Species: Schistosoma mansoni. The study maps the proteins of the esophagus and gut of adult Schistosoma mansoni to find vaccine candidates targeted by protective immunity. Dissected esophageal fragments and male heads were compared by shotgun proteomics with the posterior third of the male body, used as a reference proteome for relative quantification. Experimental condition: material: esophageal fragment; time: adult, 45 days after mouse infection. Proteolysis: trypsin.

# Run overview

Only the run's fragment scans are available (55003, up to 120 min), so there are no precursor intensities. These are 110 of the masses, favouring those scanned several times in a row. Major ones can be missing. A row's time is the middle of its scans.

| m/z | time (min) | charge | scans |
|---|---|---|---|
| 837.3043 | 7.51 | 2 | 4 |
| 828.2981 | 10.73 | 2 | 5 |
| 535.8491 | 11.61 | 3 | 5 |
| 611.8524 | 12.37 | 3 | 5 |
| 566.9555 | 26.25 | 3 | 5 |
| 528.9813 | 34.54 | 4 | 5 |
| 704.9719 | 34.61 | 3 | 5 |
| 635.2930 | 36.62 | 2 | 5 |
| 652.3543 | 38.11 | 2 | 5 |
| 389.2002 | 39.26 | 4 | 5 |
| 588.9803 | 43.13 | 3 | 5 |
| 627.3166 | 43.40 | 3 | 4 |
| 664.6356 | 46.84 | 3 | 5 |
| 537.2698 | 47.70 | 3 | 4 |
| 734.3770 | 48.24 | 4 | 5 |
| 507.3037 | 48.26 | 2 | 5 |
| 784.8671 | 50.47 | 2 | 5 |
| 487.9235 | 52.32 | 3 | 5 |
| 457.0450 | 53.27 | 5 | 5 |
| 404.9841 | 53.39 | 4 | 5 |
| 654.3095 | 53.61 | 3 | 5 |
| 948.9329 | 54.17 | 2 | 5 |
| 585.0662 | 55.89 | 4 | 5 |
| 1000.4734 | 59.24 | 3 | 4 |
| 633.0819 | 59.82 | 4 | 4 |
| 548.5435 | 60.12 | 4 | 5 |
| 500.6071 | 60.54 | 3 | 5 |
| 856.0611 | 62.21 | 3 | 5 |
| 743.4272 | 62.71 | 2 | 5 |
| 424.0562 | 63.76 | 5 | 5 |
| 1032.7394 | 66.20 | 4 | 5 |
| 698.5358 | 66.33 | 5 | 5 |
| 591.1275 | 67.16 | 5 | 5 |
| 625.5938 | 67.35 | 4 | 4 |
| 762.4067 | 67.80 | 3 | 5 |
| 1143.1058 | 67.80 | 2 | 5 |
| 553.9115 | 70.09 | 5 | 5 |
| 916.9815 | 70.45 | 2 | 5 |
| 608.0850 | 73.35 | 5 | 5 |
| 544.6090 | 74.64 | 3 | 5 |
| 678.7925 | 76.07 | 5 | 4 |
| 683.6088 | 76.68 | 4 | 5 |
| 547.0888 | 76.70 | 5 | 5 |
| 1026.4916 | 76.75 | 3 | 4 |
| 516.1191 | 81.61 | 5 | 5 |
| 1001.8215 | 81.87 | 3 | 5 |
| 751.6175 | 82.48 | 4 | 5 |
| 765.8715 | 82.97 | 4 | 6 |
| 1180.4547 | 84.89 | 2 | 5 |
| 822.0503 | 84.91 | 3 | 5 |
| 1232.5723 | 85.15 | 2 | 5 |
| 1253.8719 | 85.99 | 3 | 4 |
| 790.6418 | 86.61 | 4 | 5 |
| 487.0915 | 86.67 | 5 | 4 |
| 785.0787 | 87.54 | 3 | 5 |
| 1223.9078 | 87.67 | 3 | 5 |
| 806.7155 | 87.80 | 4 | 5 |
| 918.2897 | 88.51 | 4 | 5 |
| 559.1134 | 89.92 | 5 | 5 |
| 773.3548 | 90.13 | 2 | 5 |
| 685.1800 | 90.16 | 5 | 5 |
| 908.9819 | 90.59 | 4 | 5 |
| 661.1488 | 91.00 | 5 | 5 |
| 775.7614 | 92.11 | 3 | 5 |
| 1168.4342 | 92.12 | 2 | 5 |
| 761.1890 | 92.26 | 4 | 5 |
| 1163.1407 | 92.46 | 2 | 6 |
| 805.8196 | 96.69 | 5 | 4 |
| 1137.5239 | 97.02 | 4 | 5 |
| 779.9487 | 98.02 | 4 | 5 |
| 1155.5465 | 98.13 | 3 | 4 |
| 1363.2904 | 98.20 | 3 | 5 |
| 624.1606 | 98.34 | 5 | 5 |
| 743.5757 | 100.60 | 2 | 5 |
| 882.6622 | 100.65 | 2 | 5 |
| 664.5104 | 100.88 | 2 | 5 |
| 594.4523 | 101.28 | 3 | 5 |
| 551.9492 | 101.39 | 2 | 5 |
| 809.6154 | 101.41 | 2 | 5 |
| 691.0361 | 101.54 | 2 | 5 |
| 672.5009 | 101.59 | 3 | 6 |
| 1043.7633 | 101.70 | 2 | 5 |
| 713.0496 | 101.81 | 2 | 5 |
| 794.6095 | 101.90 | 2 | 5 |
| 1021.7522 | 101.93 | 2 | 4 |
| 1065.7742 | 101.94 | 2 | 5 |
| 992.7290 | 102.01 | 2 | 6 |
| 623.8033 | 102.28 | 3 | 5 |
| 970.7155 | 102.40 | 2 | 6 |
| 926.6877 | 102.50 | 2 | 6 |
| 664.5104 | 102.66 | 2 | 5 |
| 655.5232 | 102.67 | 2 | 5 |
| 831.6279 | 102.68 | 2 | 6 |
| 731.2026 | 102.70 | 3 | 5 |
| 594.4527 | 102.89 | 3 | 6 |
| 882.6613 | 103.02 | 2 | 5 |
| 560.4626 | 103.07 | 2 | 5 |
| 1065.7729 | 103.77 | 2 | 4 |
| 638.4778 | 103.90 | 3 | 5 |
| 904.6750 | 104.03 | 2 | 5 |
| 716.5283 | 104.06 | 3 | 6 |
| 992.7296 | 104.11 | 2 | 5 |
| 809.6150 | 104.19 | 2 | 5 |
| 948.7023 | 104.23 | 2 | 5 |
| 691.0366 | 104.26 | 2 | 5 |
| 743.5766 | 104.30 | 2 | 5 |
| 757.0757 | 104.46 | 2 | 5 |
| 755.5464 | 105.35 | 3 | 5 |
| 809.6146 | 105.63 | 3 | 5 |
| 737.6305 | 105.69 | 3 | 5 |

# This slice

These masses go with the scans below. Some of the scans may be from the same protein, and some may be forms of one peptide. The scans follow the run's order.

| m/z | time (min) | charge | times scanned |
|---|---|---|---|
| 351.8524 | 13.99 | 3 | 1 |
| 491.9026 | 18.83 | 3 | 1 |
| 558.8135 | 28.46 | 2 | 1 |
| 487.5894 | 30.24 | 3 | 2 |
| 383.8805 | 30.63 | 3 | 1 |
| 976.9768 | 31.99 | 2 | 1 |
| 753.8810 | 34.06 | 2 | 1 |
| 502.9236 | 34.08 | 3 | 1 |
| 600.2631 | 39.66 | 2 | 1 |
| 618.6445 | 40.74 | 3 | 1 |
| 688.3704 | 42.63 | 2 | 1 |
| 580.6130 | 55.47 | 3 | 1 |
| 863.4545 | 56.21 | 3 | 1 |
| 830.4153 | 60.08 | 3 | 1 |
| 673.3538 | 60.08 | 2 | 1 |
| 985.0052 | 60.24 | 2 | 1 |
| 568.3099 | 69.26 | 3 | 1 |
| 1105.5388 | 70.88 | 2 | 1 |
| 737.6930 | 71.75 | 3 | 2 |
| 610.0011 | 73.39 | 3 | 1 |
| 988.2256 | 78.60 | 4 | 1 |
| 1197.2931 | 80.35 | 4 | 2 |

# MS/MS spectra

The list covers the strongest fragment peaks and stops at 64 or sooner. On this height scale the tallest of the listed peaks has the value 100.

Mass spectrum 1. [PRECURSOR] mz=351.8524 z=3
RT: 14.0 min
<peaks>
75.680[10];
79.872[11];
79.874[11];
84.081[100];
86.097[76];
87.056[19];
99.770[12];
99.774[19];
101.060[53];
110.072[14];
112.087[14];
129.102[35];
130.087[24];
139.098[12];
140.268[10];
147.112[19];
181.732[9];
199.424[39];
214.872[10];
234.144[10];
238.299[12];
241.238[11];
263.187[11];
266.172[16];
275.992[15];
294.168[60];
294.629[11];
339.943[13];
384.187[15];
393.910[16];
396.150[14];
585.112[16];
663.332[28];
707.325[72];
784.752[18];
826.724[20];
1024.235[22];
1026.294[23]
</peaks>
Likeliest peptide: RHPDSNLSK
Conf.: 99%
Close rivals: n/a
What each peak is: [(84.081, "imm. K-17"), (86.097, "imm. L/I"), (87.056, "imm. N"), (110.072, "imm. H"), (112.087, "imm. R-17"), (129.102, "y1-18"), (130.087, "y1-17"), (147.112, "y1"), (234.144, "y2"), (266.172, "a2"), (294.168, "b2"), (663.332, "y6"), (707.325, "b6")]

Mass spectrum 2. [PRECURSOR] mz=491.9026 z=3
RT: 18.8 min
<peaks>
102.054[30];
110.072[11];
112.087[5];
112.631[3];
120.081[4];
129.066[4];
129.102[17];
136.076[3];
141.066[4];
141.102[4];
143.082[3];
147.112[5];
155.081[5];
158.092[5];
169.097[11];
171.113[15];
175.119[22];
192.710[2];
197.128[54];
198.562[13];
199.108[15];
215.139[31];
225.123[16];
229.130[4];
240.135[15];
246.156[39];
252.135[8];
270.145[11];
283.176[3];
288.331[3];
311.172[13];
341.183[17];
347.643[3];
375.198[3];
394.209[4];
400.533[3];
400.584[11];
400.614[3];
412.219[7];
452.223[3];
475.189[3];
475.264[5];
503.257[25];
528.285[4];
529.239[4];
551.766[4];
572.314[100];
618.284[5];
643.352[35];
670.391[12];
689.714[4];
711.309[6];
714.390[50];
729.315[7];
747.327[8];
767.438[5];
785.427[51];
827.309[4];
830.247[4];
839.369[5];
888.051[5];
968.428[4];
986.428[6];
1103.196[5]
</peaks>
Likeliest peptide: ELEAQREDQEAR
Conf.: 99%
Close rivals: n/a
What each peak is: [(102.054, "a1"), (112.087, "imm. R-17"), (158.092, "y1-17"), (175.119, "y1"), (215.139, "a2"), (225.123, "b2-18"), (229.130, "y2-17"), (246.156, "y2"), (252.135, "y4(2+)"), (375.198, "y3"), (452.223, "y7(2+)"), (503.257, "y4"), (529.239, "QRED internal"), (551.766, "y9(2+)"), (618.284, "y5"), (729.315, "y6-18"), (747.327, "y6")]

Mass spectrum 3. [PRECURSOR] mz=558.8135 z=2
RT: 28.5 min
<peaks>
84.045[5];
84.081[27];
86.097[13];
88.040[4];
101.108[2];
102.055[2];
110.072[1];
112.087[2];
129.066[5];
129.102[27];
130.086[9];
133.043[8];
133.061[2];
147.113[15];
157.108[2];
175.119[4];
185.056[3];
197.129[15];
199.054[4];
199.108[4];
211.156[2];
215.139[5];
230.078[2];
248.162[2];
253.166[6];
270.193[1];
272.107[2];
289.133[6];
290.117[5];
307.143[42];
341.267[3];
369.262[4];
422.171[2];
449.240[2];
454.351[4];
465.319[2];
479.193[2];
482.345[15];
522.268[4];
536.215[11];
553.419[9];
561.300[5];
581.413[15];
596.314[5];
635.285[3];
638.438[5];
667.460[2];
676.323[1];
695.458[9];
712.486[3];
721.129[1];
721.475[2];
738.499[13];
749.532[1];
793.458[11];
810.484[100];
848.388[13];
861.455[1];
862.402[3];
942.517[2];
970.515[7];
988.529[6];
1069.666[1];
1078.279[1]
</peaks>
Likeliest peptide: RVILVGGDC[Carbamidomethyl]K
Conf.: 99%
Close rivals: n/a
What each peak is: [(84.081, "imm. K-17"), (86.097, "imm. L/I"), (88.040, "imm. D"), (101.108, "imm. K"), (112.087, "imm. R-17"), (129.102, "y1-18"), (130.086, "y1-17"), (133.043, "imm. C(cam)"), (147.113, "y1"), (230.078, "GGD internal"), (289.133, "y2-18"), (290.117, "y2-17"), (307.143, "y2"), (341.267, "a3"), (369.262, "b3"), (422.171, "y3"), (454.351, "a4"), (465.319, "b4-17"), (479.193, "y4"), (482.345, "b4"), (536.215, "y5"), (553.419, "a5"), (581.413, "b5"), (635.285, "y6"), (638.438, "b6"), (667.460, "a7"), (695.458, "b7"), (793.458, "b8-17"), (810.484, "b8"), (861.455, "y8"), (942.517, "y9-18"), (970.515, "b9")]

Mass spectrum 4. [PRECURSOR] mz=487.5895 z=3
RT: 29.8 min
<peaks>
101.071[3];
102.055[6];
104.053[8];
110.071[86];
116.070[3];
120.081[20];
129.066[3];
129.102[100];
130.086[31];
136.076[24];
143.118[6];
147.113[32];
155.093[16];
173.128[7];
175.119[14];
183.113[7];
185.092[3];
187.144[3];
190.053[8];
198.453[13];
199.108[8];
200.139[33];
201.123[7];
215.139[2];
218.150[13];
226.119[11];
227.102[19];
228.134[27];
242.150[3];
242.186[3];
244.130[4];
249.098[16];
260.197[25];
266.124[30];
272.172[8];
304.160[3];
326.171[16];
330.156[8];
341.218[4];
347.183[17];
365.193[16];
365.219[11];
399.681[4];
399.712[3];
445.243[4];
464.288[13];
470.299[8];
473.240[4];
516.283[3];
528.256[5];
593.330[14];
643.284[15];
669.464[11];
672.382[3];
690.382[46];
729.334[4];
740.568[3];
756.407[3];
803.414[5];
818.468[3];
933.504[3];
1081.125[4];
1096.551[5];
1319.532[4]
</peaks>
Likeliest peptide: HQVYDKPEVFAK
Conf.: 99%
Close rivals: n/a
What each peak is: [(101.071, "imm. Q"), (102.055, "imm. E"), (110.071, "imm. H"), (120.081, "imm. F"), (129.102, "y1-18"), (130.086, "y1-17"), (136.076, "imm. Y"), (147.113, "y1"), (183.113, "y3(2+)"), (199.108, "PE-28 internal"), (200.139, "y2-18"), (201.123, "y2-17"), (218.150, "y2"), (227.102, "PE internal"), (228.134, "QV internal"), (244.130, "DK internal"), (249.098, "b2-17"), (266.124, "b2"), (326.171, "PEV internal"), (347.183, "b3-18"), (365.193, "b3"), (365.219, "y3"), (464.288, "y4"), (473.240, "PEVF internal"), (528.256, "b4"), (593.330, "y5"), (643.284, "b5"), (690.382, "y6"), (933.504, "y8"), (1096.551, "b9")]

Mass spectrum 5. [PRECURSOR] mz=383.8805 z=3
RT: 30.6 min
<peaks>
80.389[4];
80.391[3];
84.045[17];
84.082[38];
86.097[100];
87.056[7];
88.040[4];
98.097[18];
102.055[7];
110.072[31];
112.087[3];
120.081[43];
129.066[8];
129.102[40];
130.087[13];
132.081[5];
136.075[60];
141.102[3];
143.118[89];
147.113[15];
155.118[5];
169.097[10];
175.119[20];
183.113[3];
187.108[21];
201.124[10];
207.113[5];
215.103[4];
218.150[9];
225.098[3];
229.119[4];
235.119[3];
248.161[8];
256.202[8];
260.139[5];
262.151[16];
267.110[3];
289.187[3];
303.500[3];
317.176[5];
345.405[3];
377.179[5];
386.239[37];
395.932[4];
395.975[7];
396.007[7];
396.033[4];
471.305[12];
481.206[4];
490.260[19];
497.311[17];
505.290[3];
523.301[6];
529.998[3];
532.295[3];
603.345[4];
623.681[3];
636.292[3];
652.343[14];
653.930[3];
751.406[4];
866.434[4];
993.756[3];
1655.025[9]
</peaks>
Likeliest peptide: GILDFNKNTK
Conf.: 80%
Close rivals: another sequence or form, probability 20%
What each peak is: [(84.082, "imm. K-17"), (86.097, "imm. L/I"), (87.056, "imm. N"), (88.040, "imm. D"), (120.081, "imm. F"), (129.102, "y1-18"), (130.087, "y1-17"), (143.118, "a2"), (147.113, "y1"), (248.161, "y2"), (256.202, "a3"), (490.260, "y8(2+)"), (751.406, "y6"), (866.434, "y7")]

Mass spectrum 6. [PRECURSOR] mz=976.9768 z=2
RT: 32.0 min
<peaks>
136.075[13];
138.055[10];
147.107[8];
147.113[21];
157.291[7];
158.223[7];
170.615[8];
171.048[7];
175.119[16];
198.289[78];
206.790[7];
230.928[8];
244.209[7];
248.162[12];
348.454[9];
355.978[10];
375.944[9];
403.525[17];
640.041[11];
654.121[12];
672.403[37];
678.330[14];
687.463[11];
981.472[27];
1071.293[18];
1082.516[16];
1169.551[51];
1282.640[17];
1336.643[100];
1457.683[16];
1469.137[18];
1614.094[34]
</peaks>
Likeliest peptide: SLNNNQISTTTTTAEETK
Conf.: 90%
Close rivals: n/a
What each peak is: [(147.113, "y1"), (248.162, "y2"), (678.330, "y6"), (981.472, "y9"), (1082.516, "y10"), (1169.551, "y11"), (1282.640, "y12")]

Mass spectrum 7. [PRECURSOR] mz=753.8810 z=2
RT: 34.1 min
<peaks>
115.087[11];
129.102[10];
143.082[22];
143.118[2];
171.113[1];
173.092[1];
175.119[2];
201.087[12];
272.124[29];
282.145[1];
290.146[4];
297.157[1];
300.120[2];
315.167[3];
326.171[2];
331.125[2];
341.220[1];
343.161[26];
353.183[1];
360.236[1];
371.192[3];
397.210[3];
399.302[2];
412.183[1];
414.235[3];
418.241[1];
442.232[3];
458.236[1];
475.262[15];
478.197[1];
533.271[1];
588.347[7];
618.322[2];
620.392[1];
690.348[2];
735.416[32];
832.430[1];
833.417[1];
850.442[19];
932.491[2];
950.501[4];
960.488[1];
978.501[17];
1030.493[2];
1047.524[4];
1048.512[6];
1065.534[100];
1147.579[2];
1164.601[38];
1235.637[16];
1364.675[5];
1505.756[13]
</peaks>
Likeliest peptide: AAEAVSQDFIGKRD
Conf.: 99%
Close rivals: n/a
What each peak is: [(115.087, "a2"), (143.082, "b2"), (143.118, "AV-28 internal"), (171.113, "AV internal"), (173.092, "AE-28 internal"), (201.087, "AE internal"), (272.124, "b3"), (290.146, "y2"), (315.167, "a4"), (331.125, "SQD internal"), (343.161, "b4"), (371.192, "AEAV internal"), (414.235, "a5"), (418.241, "y3"), (442.232, "b5"), (458.236, "y4-17"), (475.262, "y4"), (478.197, "SQDF internal"), (533.271, "y9(2+)"), (588.347, "y5"), (618.322, "y11(2+)"), (735.416, "y6"), (832.430, "y7-18"), (833.417, "y7-17"), (850.442, "y7"), (960.488, "y8-18"), (978.501, "y8"), (1047.524, "y9-18"), (1048.512, "y9-17"), (1065.534, "y9"), (1147.579, "y10-17"), (1164.601, "y10"), (1235.637, "y11"), (1364.675, "y12")]

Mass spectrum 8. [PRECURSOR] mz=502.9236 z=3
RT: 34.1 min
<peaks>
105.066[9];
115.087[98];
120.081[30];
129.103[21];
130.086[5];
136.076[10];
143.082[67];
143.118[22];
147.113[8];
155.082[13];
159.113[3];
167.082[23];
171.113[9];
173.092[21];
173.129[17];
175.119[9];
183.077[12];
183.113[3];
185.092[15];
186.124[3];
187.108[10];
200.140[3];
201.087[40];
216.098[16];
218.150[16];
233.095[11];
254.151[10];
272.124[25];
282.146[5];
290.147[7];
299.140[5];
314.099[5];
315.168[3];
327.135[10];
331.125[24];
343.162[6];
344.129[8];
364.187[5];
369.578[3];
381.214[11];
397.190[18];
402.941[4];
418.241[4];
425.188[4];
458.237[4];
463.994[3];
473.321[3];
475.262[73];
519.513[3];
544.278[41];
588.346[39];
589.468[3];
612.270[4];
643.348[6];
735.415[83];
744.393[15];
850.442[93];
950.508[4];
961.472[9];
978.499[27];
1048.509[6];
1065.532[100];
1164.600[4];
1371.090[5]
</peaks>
The same neutral mass as scan 7, at another charge and at about the same time. Shared peaks include that scan's y3, y4, y5, y6, y7, y8, y9 and y10.
Likeliest peptide: AAEAVSQDFIGKRD
Conf.: 99%
Close rivals: n/a
What each peak is: [(115.087, "a2"), (120.081, "imm. F"), (143.082, "b2"), (143.118, "AV-28 internal"), (159.113, "VS-28 internal"), (171.113, "AV internal"), (173.092, "AE-28 internal"), (183.077, "AE-18 internal"), (186.124, "GK internal"), (187.108, "VS internal"), (201.087, "AE internal"), (216.098, "SQ internal"), (272.124, "b3"), (290.147, "y2"), (315.168, "a4"), (331.125, "SQD internal"), (343.162, "b4"), (418.241, "y3"), (458.237, "y4-17"), (475.262, "y4"), (588.346, "y5"), (735.415, "y6"), (850.442, "y7"), (961.472, "y8-17"), (978.499, "y8"), (1048.509, "y9-17"), (1065.532, "y9"), (1164.600, "y10")]

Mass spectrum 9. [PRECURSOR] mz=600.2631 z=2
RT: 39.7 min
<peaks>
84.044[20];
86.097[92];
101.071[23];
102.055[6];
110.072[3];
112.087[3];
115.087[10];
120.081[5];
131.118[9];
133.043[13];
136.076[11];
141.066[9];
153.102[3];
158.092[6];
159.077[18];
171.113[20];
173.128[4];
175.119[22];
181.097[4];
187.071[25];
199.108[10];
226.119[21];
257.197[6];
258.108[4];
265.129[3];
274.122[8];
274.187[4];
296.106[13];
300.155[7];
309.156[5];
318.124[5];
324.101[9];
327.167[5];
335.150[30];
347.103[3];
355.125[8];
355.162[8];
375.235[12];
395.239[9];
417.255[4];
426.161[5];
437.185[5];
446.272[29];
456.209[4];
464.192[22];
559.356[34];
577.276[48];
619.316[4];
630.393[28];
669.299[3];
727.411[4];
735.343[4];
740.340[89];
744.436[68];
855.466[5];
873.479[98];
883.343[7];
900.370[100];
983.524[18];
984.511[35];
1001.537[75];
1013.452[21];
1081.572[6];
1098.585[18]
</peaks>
Likeliest peptide: GEIC[Carbamidomethyl]YLEC[Carbamidomethyl]R
Conf.: 99%
Close rivals: n/a
What each peak is: [(84.044, "imm. E-18"), (86.097, "imm. L/I"), (102.055, "imm. E"), (112.087, "imm. R-17"), (133.043, "imm. C(cam)"), (136.076, "imm. Y"), (158.092, "y1-17"), (159.077, "a2"), (175.119, "y1"), (187.071, "b2"), (274.122, "IC[Carbamidomethyl] internal"), (296.106, "C[Carbamidomethyl]Y-28 internal"), (300.155, "b3"), (318.124, "y2-17"), (324.101, "C[Carbamidomethyl]Y internal"), (335.150, "y2"), (437.185, "IC[Carbamidomethyl]Y internal"), (464.192, "y3"), (577.276, "y4"), (740.340, "y5"), (883.343, "y6-17"), (900.370, "y6"), (1013.452, "y7")]

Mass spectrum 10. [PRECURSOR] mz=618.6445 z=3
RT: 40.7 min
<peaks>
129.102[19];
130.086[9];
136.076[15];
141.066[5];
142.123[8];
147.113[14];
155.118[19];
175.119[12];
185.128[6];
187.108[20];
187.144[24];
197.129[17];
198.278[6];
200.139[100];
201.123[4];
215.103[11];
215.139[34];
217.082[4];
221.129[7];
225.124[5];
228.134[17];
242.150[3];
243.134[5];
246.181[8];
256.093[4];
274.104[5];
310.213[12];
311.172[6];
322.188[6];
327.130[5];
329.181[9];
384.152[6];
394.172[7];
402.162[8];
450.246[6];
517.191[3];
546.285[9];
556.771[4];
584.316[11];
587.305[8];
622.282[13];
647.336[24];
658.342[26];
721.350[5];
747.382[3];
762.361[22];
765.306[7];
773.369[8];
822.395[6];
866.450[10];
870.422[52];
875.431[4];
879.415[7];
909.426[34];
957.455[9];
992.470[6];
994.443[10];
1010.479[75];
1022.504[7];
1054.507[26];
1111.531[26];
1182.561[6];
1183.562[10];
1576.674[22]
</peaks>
Likeliest peptide: LTIAGTDAGPSPDAHQFR
Conf.: 99%
Close rivals: n/a
What each peak is: [(175.119, "y1"), (187.144, "a2"), (197.129, "b2-18"), (215.139, "b2"), (242.150, "IAG internal"), (256.093, "GTD-18 internal"), (274.104, "GTD internal"), (310.213, "b3-18"), (322.188, "y2"), (450.246, "y3"), (587.305, "y4"), (658.342, "y5"), (773.369, "y6"), (870.422, "y7"), (957.455, "y8"), (1054.507, "y9"), (1111.531, "y10"), (1182.561, "y11")]

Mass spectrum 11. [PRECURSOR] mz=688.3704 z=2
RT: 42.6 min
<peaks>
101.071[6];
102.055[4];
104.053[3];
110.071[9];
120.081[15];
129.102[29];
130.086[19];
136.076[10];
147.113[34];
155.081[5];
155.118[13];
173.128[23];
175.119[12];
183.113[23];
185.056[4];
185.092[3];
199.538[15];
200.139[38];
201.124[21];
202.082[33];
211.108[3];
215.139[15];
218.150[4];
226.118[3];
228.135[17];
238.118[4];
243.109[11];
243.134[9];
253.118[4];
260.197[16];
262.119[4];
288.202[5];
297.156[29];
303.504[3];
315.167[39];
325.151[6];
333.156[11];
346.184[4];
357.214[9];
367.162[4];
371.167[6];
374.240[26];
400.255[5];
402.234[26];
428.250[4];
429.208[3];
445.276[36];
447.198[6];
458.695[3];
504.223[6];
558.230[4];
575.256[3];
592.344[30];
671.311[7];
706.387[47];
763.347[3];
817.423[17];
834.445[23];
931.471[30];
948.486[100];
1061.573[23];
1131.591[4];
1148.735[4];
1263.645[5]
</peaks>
Likeliest peptide: ISNLNQNFANIK
Conf.: 99%
Close rivals: n/a
What each peak is: [(101.071, "imm. Q"), (120.081, "imm. F"), (129.102, "y1-18"), (130.086, "y1-17"), (147.113, "y1"), (173.128, "a2"), (183.113, "b2-18"), (200.139, "NL-28 internal"), (201.124, "b2"), (202.082, "SN internal"), (228.135, "NL internal"), (243.109, "NQ internal"), (260.197, "y2"), (262.119, "NF internal"), (297.156, "b3-18"), (315.167, "b3"), (333.156, "NFA internal"), (357.214, "y3-17"), (374.240, "y3"), (400.255, "a4"), (428.250, "b4"), (429.208, "SNLN internal"), (445.276, "y4"), (447.198, "NFAN internal"), (504.223, "NQNF internal"), (592.344, "y5"), (706.387, "y6"), (817.423, "y7-17"), (834.445, "y7"), (931.471, "b8"), (948.486, "y8"), (1061.573, "y9")]

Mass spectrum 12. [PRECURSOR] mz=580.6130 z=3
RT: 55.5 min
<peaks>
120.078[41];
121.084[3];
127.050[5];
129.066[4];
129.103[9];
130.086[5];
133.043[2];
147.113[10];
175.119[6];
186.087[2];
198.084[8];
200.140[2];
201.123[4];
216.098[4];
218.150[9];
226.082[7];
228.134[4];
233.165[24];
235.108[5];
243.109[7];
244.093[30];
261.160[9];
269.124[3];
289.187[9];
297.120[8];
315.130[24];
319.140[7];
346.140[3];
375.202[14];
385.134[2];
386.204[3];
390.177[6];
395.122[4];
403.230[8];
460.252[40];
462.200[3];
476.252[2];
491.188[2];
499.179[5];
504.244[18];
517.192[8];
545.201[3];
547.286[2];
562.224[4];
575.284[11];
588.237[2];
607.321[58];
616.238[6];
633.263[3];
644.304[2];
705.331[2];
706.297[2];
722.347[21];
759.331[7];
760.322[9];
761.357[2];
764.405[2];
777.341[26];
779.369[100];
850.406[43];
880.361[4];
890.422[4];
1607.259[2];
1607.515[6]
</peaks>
Likeliest peptide: FINEASDLAGDFGNAAK
Conf.: 99%
Close rivals: n/a
What each peak is: [(120.078, "imm. F"), (129.066, "AG internal"), (129.103, "y1-18"), (130.086, "y1-17"), (147.113, "y1"), (186.087, "NA internal"), (200.140, "y2-18"), (201.123, "y2-17"), (216.098, "NE-28 internal"), (218.150, "y2"), (226.082, "NE-18 internal"), (228.134, "IN internal"), (233.165, "a2"), (243.109, "GNA internal"), (244.093, "NE internal"), (261.160, "b2"), (289.187, "y3"), (297.120, "NEA-18 internal"), (315.130, "NEA internal"), (319.140, "FGN internal"), (375.202, "b3"), (386.204, "y4-17"), (390.177, "FGNA internal"), (403.230, "y4"), (460.252, "y5"), (476.252, "a4"), (504.244, "b4"), (547.286, "a5"), (575.284, "b5"), (607.321, "y6"), (644.304, "b6-18"), (722.347, "y7"), (759.331, "b7-18"), (760.322, "b7-17"), (761.357, "y8-18"), (777.341, "b7"), (779.369, "y8"), (850.406, "y9"), (890.422, "b8")]

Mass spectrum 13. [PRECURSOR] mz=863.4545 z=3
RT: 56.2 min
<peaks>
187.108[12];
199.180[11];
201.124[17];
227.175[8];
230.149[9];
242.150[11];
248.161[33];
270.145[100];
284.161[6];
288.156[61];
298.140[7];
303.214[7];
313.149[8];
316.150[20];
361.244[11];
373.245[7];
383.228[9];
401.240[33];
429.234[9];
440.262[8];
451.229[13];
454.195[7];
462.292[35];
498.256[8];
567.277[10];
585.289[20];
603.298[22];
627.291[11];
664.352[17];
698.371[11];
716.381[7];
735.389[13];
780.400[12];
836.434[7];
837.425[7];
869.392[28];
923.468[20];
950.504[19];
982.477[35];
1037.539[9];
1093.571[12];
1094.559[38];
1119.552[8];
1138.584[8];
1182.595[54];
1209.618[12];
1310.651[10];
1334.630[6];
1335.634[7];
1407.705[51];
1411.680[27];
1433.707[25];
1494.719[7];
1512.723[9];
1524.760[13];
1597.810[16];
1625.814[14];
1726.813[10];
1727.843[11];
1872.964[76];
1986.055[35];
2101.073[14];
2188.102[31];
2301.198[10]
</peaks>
Likeliest peptide: none found

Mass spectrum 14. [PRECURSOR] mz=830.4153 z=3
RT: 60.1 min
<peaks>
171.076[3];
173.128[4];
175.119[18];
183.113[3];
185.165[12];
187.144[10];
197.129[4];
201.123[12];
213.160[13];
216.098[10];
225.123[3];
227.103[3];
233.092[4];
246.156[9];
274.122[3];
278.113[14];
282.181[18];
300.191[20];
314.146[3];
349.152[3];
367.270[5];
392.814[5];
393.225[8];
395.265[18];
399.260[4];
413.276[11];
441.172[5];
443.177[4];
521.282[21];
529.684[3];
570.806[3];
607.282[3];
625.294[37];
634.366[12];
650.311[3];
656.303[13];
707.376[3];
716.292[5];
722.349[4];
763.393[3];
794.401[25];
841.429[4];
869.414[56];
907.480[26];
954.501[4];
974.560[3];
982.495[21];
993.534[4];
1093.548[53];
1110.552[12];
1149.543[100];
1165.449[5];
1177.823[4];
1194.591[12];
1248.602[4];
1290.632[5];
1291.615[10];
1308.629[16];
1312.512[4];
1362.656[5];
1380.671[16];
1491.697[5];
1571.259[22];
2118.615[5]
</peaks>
Likeliest peptide: ALSHTDPFIQANTGELC[Carbamidomethyl]IQFAR
Conf.: 99%
Close rivals: n/a
What each peak is: [(173.128, "LS-28 internal"), (175.119, "y1"), (183.113, "LS-18 internal"), (201.123, "LS internal"), (216.098, "NT internal"), (246.156, "y2"), (274.122, "LC[Carbamidomethyl] internal"), (314.146, "QAN internal"), (393.225, "y3"), (441.172, "SHTD internal"), (521.282, "y4"), (607.282, "b6-18"), (625.294, "b6"), (634.366, "y5"), (722.349, "b7"), (794.401, "y6"), (869.414, "b8"), (907.480, "y7"), (954.501, "a9"), (982.495, "b9"), (1093.548, "y9"), (1110.552, "b10"), (1149.543, "b21-17(2+)"), (1194.591, "y10"), (1290.632, "y11-18"), (1291.615, "y11-17"), (1308.629, "y11"), (1362.656, "y12-17")]

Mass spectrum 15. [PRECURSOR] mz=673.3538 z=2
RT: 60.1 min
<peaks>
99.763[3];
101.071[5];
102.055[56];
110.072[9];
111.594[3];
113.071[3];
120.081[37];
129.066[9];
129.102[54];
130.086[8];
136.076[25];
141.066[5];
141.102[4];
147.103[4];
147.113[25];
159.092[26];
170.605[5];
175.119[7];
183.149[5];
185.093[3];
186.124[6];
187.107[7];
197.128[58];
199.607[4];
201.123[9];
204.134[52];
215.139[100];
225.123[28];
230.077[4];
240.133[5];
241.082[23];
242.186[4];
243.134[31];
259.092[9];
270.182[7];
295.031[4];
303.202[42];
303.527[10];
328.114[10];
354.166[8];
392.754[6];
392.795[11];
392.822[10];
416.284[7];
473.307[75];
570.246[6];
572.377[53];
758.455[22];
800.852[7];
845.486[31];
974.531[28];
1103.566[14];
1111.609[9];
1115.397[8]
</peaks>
Likeliest peptide: ELEESWVGLVGK
Conf.: 99%
Close rivals: n/a
What each peak is: [(102.055, "a1"), (129.102, "y1-18"), (130.086, "y1-17"), (147.113, "y1"), (159.092, "imm. W"), (186.124, "y2-18"), (187.107, "y2-17"), (204.134, "y2"), (215.139, "a2"), (225.123, "b2-18"), (241.082, "EE-18 internal"), (243.134, "b2"), (259.092, "EE internal"), (270.182, "VGL internal"), (303.202, "y3"), (354.166, "b3-18"), (416.284, "y4"), (473.307, "y5"), (570.246, "b5-18"), (572.377, "y6"), (758.455, "y7"), (845.486, "y8"), (974.531, "y9"), (1103.566, "y10")]

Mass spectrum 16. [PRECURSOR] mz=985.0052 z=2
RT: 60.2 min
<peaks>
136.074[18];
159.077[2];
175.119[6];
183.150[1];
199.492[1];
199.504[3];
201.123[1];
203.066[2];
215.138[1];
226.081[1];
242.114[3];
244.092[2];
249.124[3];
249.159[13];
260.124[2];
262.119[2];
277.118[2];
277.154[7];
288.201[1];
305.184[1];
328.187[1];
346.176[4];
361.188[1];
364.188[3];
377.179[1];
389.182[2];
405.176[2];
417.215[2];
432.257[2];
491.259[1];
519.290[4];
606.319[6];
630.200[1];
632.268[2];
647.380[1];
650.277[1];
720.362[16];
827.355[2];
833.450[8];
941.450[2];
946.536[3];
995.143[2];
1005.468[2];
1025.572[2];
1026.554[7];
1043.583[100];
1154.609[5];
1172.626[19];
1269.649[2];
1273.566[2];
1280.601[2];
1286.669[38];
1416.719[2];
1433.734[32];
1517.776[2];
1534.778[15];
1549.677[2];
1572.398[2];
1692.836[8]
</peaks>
Likeliest peptide: YLSATFNEPLLNSSGSLR
Conf.: 99%
Close rivals: n/a
What each peak is: [(136.074, "imm. Y"), (159.077, "SA internal"), (175.119, "y1"), (201.123, "LS internal"), (226.081, "NE-18 internal"), (242.114, "SAT-18 internal"), (244.092, "NE internal"), (249.124, "TF internal"), (249.159, "a2"), (260.124, "SAT internal"), (262.119, "FN internal"), (277.154, "b2"), (288.201, "y2"), (346.176, "b3-18"), (364.188, "b3"), (417.215, "b4-18"), (432.257, "y4"), (519.290, "y5"), (606.319, "y6"), (720.362, "y7"), (833.450, "y8"), (946.536, "y9"), (1005.468, "b9-18"), (1025.572, "y10-18"), (1026.554, "y10-17"), (1043.583, "y10"), (1154.609, "y11-18"), (1172.626, "y11"), (1269.649, "y12-17"), (1286.669, "y12"), (1416.719, "y13-17"), (1433.734, "y13"), (1517.776, "y14-17"), (1534.778, "y14"), (1692.836, "y16")]

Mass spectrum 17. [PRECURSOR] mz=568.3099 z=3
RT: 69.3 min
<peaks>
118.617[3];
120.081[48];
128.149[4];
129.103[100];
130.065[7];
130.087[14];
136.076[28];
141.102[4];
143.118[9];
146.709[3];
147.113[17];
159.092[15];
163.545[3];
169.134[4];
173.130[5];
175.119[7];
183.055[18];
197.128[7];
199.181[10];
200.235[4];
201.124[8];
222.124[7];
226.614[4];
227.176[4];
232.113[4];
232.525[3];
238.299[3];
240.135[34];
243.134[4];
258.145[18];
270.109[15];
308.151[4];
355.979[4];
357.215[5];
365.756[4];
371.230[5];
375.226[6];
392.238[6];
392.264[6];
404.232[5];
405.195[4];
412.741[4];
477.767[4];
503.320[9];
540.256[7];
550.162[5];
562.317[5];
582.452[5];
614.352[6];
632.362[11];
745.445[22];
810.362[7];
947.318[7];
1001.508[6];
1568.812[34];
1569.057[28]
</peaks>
Likeliest peptide: [Gln->pyro-Glu]-QKNWFTGLLEKVEK
Conf.: 99%
Close rivals: n/a
What each peak is: [(120.081, "imm. F"), (129.103, "y1-18"), (130.087, "y1-17"), (147.113, "y1"), (159.092, "imm. W"), (222.124, "b2-18"), (240.135, "b2"), (258.145, "y2-18"), (357.215, "y3-18"), (371.230, "LEK internal"), (375.226, "y3"), (503.320, "y4"), (540.256, "b4"), (614.352, "y5-18"), (632.362, "y5"), (745.445, "y6")]

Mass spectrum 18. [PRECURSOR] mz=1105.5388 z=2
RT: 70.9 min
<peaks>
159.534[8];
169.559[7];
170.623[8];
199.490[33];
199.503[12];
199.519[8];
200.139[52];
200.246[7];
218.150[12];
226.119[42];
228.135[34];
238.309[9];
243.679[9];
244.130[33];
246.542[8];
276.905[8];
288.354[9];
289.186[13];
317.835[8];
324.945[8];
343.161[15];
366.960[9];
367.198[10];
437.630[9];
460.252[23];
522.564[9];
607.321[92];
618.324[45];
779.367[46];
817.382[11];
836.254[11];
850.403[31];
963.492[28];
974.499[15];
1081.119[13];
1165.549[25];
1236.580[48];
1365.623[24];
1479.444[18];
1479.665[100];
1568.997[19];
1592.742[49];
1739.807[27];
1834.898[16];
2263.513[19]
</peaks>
Against scan 12, this peptide measures about 470.25 Da heavier. The peaks in common include that scan's y2, y3, y5, y6, y8 and y9. Moved by the same mass: scan 12's b4 to 974.499 (b8 here).
Likeliest peptide: NIDKFINEASDLAGDFGNAAK
Conf.: 99%
Close rivals: n/a
What each peak is: [(200.139, "a2"), (218.150, "y2"), (228.135, "b2"), (244.130, "DK internal"), (289.186, "y3"), (343.161, "b3"), (460.252, "y5"), (607.321, "y6"), (618.324, "b5"), (779.367, "y8"), (850.403, "y9"), (963.492, "y10"), (974.499, "b8"), (1165.549, "y12"), (1236.580, "y13"), (1365.623, "y14"), (1479.665, "y15"), (1592.742, "y16"), (1739.807, "y17")]

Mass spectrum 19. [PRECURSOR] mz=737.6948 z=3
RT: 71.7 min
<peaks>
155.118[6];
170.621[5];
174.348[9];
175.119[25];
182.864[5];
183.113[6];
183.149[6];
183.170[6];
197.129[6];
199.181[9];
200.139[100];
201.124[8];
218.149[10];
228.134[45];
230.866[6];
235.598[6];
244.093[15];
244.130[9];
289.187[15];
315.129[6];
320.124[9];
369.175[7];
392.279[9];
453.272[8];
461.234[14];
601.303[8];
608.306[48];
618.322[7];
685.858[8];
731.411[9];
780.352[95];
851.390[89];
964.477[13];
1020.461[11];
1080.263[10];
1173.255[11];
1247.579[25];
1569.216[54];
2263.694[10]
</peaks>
Relative to scan 18, the neutral mass is about 1.00 Da heavier. Shared peaks include scan 18's b2, b5, y2 and y3. Moved by the same mass: scan 18's y6 to 608.306, y8 to 780.352, y9 to 851.390, y10 to 964.477.
Likeliest peptide: NIDKFINEASDLAGDFGN[Deamidated]AAK
Conf.: 98%
Close rivals: n/a
What each peak is: [(200.139, "a2"), (201.124, "y2-17"), (218.149, "y2"), (228.134, "b2"), (244.093, "NE internal"), (244.130, "DK internal"), (289.187, "y3"), (315.129, "NEA internal"), (320.124, "GDF internal"), (461.234, "y5"), (601.303, "b5-17"), (608.306, "y6"), (618.322, "b5"), (731.411, "b6"), (780.352, "y8"), (851.390, "y9"), (964.477, "y10"), (1247.579, "b11")]

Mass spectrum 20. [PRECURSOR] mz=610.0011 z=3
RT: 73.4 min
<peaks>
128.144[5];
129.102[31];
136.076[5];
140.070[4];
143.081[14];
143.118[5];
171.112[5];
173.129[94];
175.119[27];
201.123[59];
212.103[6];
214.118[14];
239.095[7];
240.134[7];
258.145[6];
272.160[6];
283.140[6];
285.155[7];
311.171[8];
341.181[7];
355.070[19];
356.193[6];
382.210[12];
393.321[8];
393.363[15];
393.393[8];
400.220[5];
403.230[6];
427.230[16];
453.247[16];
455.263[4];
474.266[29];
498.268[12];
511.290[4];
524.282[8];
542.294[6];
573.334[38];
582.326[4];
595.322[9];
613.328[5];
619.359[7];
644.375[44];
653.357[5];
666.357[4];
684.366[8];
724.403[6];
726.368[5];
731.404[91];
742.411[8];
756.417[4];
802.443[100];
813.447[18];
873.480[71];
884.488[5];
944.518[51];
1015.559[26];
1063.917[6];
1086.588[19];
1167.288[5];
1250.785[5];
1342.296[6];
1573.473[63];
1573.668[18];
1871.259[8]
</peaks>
Likeliest peptide: TVASVAAAAAAAAASAVAVER
Conf.: 99%
Close rivals: n/a
What each peak is: [(143.081, "AA internal"), (143.118, "VA-28 internal"), (171.112, "VA internal"), (173.129, "a2"), (175.119, "y1"), (201.123, "b2"), (214.118, "AAA internal"), (240.134, "VAS-18 internal"), (258.145, "VAS internal"), (272.160, "b3"), (285.155, "AAAA internal"), (341.181, "b4-18"), (403.230, "y3"), (474.266, "y4"), (511.290, "b6-18"), (573.334, "y5"), (582.326, "b7-18"), (644.375, "y6"), (653.357, "b8-18"), (724.403, "b9-18"), (731.404, "y7"), (742.411, "b9"), (802.443, "y8"), (813.447, "b10"), (873.480, "y9"), (884.488, "b11"), (944.518, "y10"), (1015.559, "y11"), (1086.588, "y12")]

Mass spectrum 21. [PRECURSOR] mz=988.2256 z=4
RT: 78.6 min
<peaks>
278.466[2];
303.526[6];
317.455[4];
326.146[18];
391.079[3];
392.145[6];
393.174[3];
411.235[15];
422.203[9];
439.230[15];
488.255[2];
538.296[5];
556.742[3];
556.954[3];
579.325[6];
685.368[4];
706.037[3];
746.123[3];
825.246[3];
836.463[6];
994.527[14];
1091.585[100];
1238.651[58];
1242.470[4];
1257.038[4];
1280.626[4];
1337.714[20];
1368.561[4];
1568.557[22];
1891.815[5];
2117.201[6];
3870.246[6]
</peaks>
Likeliest peptide: GTAYINNGAC[Carbamidomethyl]FYATNEDAQLPGGNIVFPGTGSIVSAFR
Conf.: 60%
Close rivals: another sequence or form, probability 40%
What each peak is: [(326.146, "PGGN internal"), (393.174, "b4"), (439.230, "PGGNI internal"), (488.255, "b5-18"), (538.296, "PGGNIV internal"), (579.325, "y5"), (836.463, "y8"), (994.527, "y10"), (1091.585, "y11"), (1238.651, "y12"), (1337.714, "y13")]

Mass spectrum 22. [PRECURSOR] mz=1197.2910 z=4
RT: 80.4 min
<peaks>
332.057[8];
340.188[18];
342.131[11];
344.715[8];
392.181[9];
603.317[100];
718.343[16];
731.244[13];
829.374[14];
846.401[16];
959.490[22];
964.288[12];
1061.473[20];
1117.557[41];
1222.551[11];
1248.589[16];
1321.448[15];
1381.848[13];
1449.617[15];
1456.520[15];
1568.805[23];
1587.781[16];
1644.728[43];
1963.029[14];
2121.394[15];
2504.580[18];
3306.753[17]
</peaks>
Likeliest peptide: unknown

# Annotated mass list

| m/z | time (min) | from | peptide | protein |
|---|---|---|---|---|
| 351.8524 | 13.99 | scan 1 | RHPDSNLSK | Tar DNA-binding protein, putative (G4LY23) |
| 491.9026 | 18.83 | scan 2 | ELEAQREDQEAR | Liprin-alpha-2 (A0A5K4FFH3) |
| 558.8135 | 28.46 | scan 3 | RVILVGGDC[Carbamidomethyl]K | Venom protein (G4VTQ2) |
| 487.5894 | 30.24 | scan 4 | HQVYDKPEVFAK | TGc domain-containing protein (A0A5K4F480) |
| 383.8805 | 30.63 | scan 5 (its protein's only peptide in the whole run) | GILDFNKNTK (uncertain) | Delta-like protein (A0A3Q0KNF1), if the peptide is right (rests on one peptide) |
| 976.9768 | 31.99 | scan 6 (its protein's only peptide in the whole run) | SLNNNQISTTTTTAEETK | Putative sorbin (A0A3Q0KPE2) (rests on one peptide) |
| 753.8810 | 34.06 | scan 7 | AAEAVSQDFIGKRD | Receptor expression-enhancing protein (A0A3Q0KJR0) |
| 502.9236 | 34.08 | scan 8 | AAEAVSQDFIGKRD | Receptor expression-enhancing protein (A0A3Q0KJR0) |
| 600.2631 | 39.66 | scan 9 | GEIC[Carbamidomethyl]YLEC[Carbamidomethyl]R | Venom protein (G4VTQ2) |
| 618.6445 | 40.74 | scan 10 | LTIAGTDAGPSPDAHQFR | TGc domain-containing protein (A0A5K4F480) |
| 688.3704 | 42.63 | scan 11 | ISNLNQNFANIK | TGc domain-containing protein (A0A5K4F480) |
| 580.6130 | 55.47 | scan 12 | FINEASDLAGDFGNAAK | Receptor expression-enhancing protein (A0A3Q0KJR0) |
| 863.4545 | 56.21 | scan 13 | unassigned | - |
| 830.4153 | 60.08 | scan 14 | ALSHTDPFIQANTGELC[Carbamidomethyl]IQFAR | TGc domain-containing protein (A0A5K4F480) |
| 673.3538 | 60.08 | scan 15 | ELEESWVGLVGK | Pre-mRNA-splicing factor SPF27 (G4M164) |
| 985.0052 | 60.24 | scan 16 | YLSATFNEPLLNSSGSLR | TGc domain-containing protein (A0A5K4F480) |
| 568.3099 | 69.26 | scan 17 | [Gln->pyro-Glu]-QKNWFTGLLEKVEK | Receptor expression-enhancing protein (A0A3Q0KJR0) |
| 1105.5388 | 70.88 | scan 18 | NIDKFINEASDLAGDFGNAAK | Receptor expression-enhancing protein (A0A3Q0KJR0) |
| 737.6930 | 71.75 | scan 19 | NIDKFINEASDLAGDFGN[Deamidated]AAK | Receptor expression-enhancing protein (A0A3Q0KJR0) |
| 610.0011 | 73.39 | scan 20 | TVASVAAAAAAAAASAVAVER | Liprin-alpha-2 (A0A5K4FFH3) |
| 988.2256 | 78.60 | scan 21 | GTAYINNGAC[Carbamidomethyl]FYATNEDAQLPGGNIVFPGTGSIVSAFR (uncertain) | Putative phosphoglycolate/pyridoxal phosphate phosphatase (A0A3Q0KDU9), if the peptide is right |
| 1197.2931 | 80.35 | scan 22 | unassigned | - |

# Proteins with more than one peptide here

- Scans 2 and 20: 2 peptides of Liprin-alpha-2 (A0A5K4FFH3). These scans cover residues 291-311 and 350-361 of its 2044 residues.
- Scans 3 and 9: 2 peptides of Venom protein (G4VTQ2). These scans cover residues 21-30 and 51-59 of its 82 residues.
- Scans 4, 10, 11, 14 and 16: 5 peptides of TGc domain-containing protein (A0A5K4F480). These scans cover residues 29-40, 515-532, 550-567, 645-656 and 1349-1370 of its 1562 residues.
- Scans 7, 8, 12, 17, 18 and 19: 4 peptides of Receptor expression-enhancing protein (A0A3Q0KJR0). These scans cover residues 17-30, 153-173 and 176-189 of its 189 residues.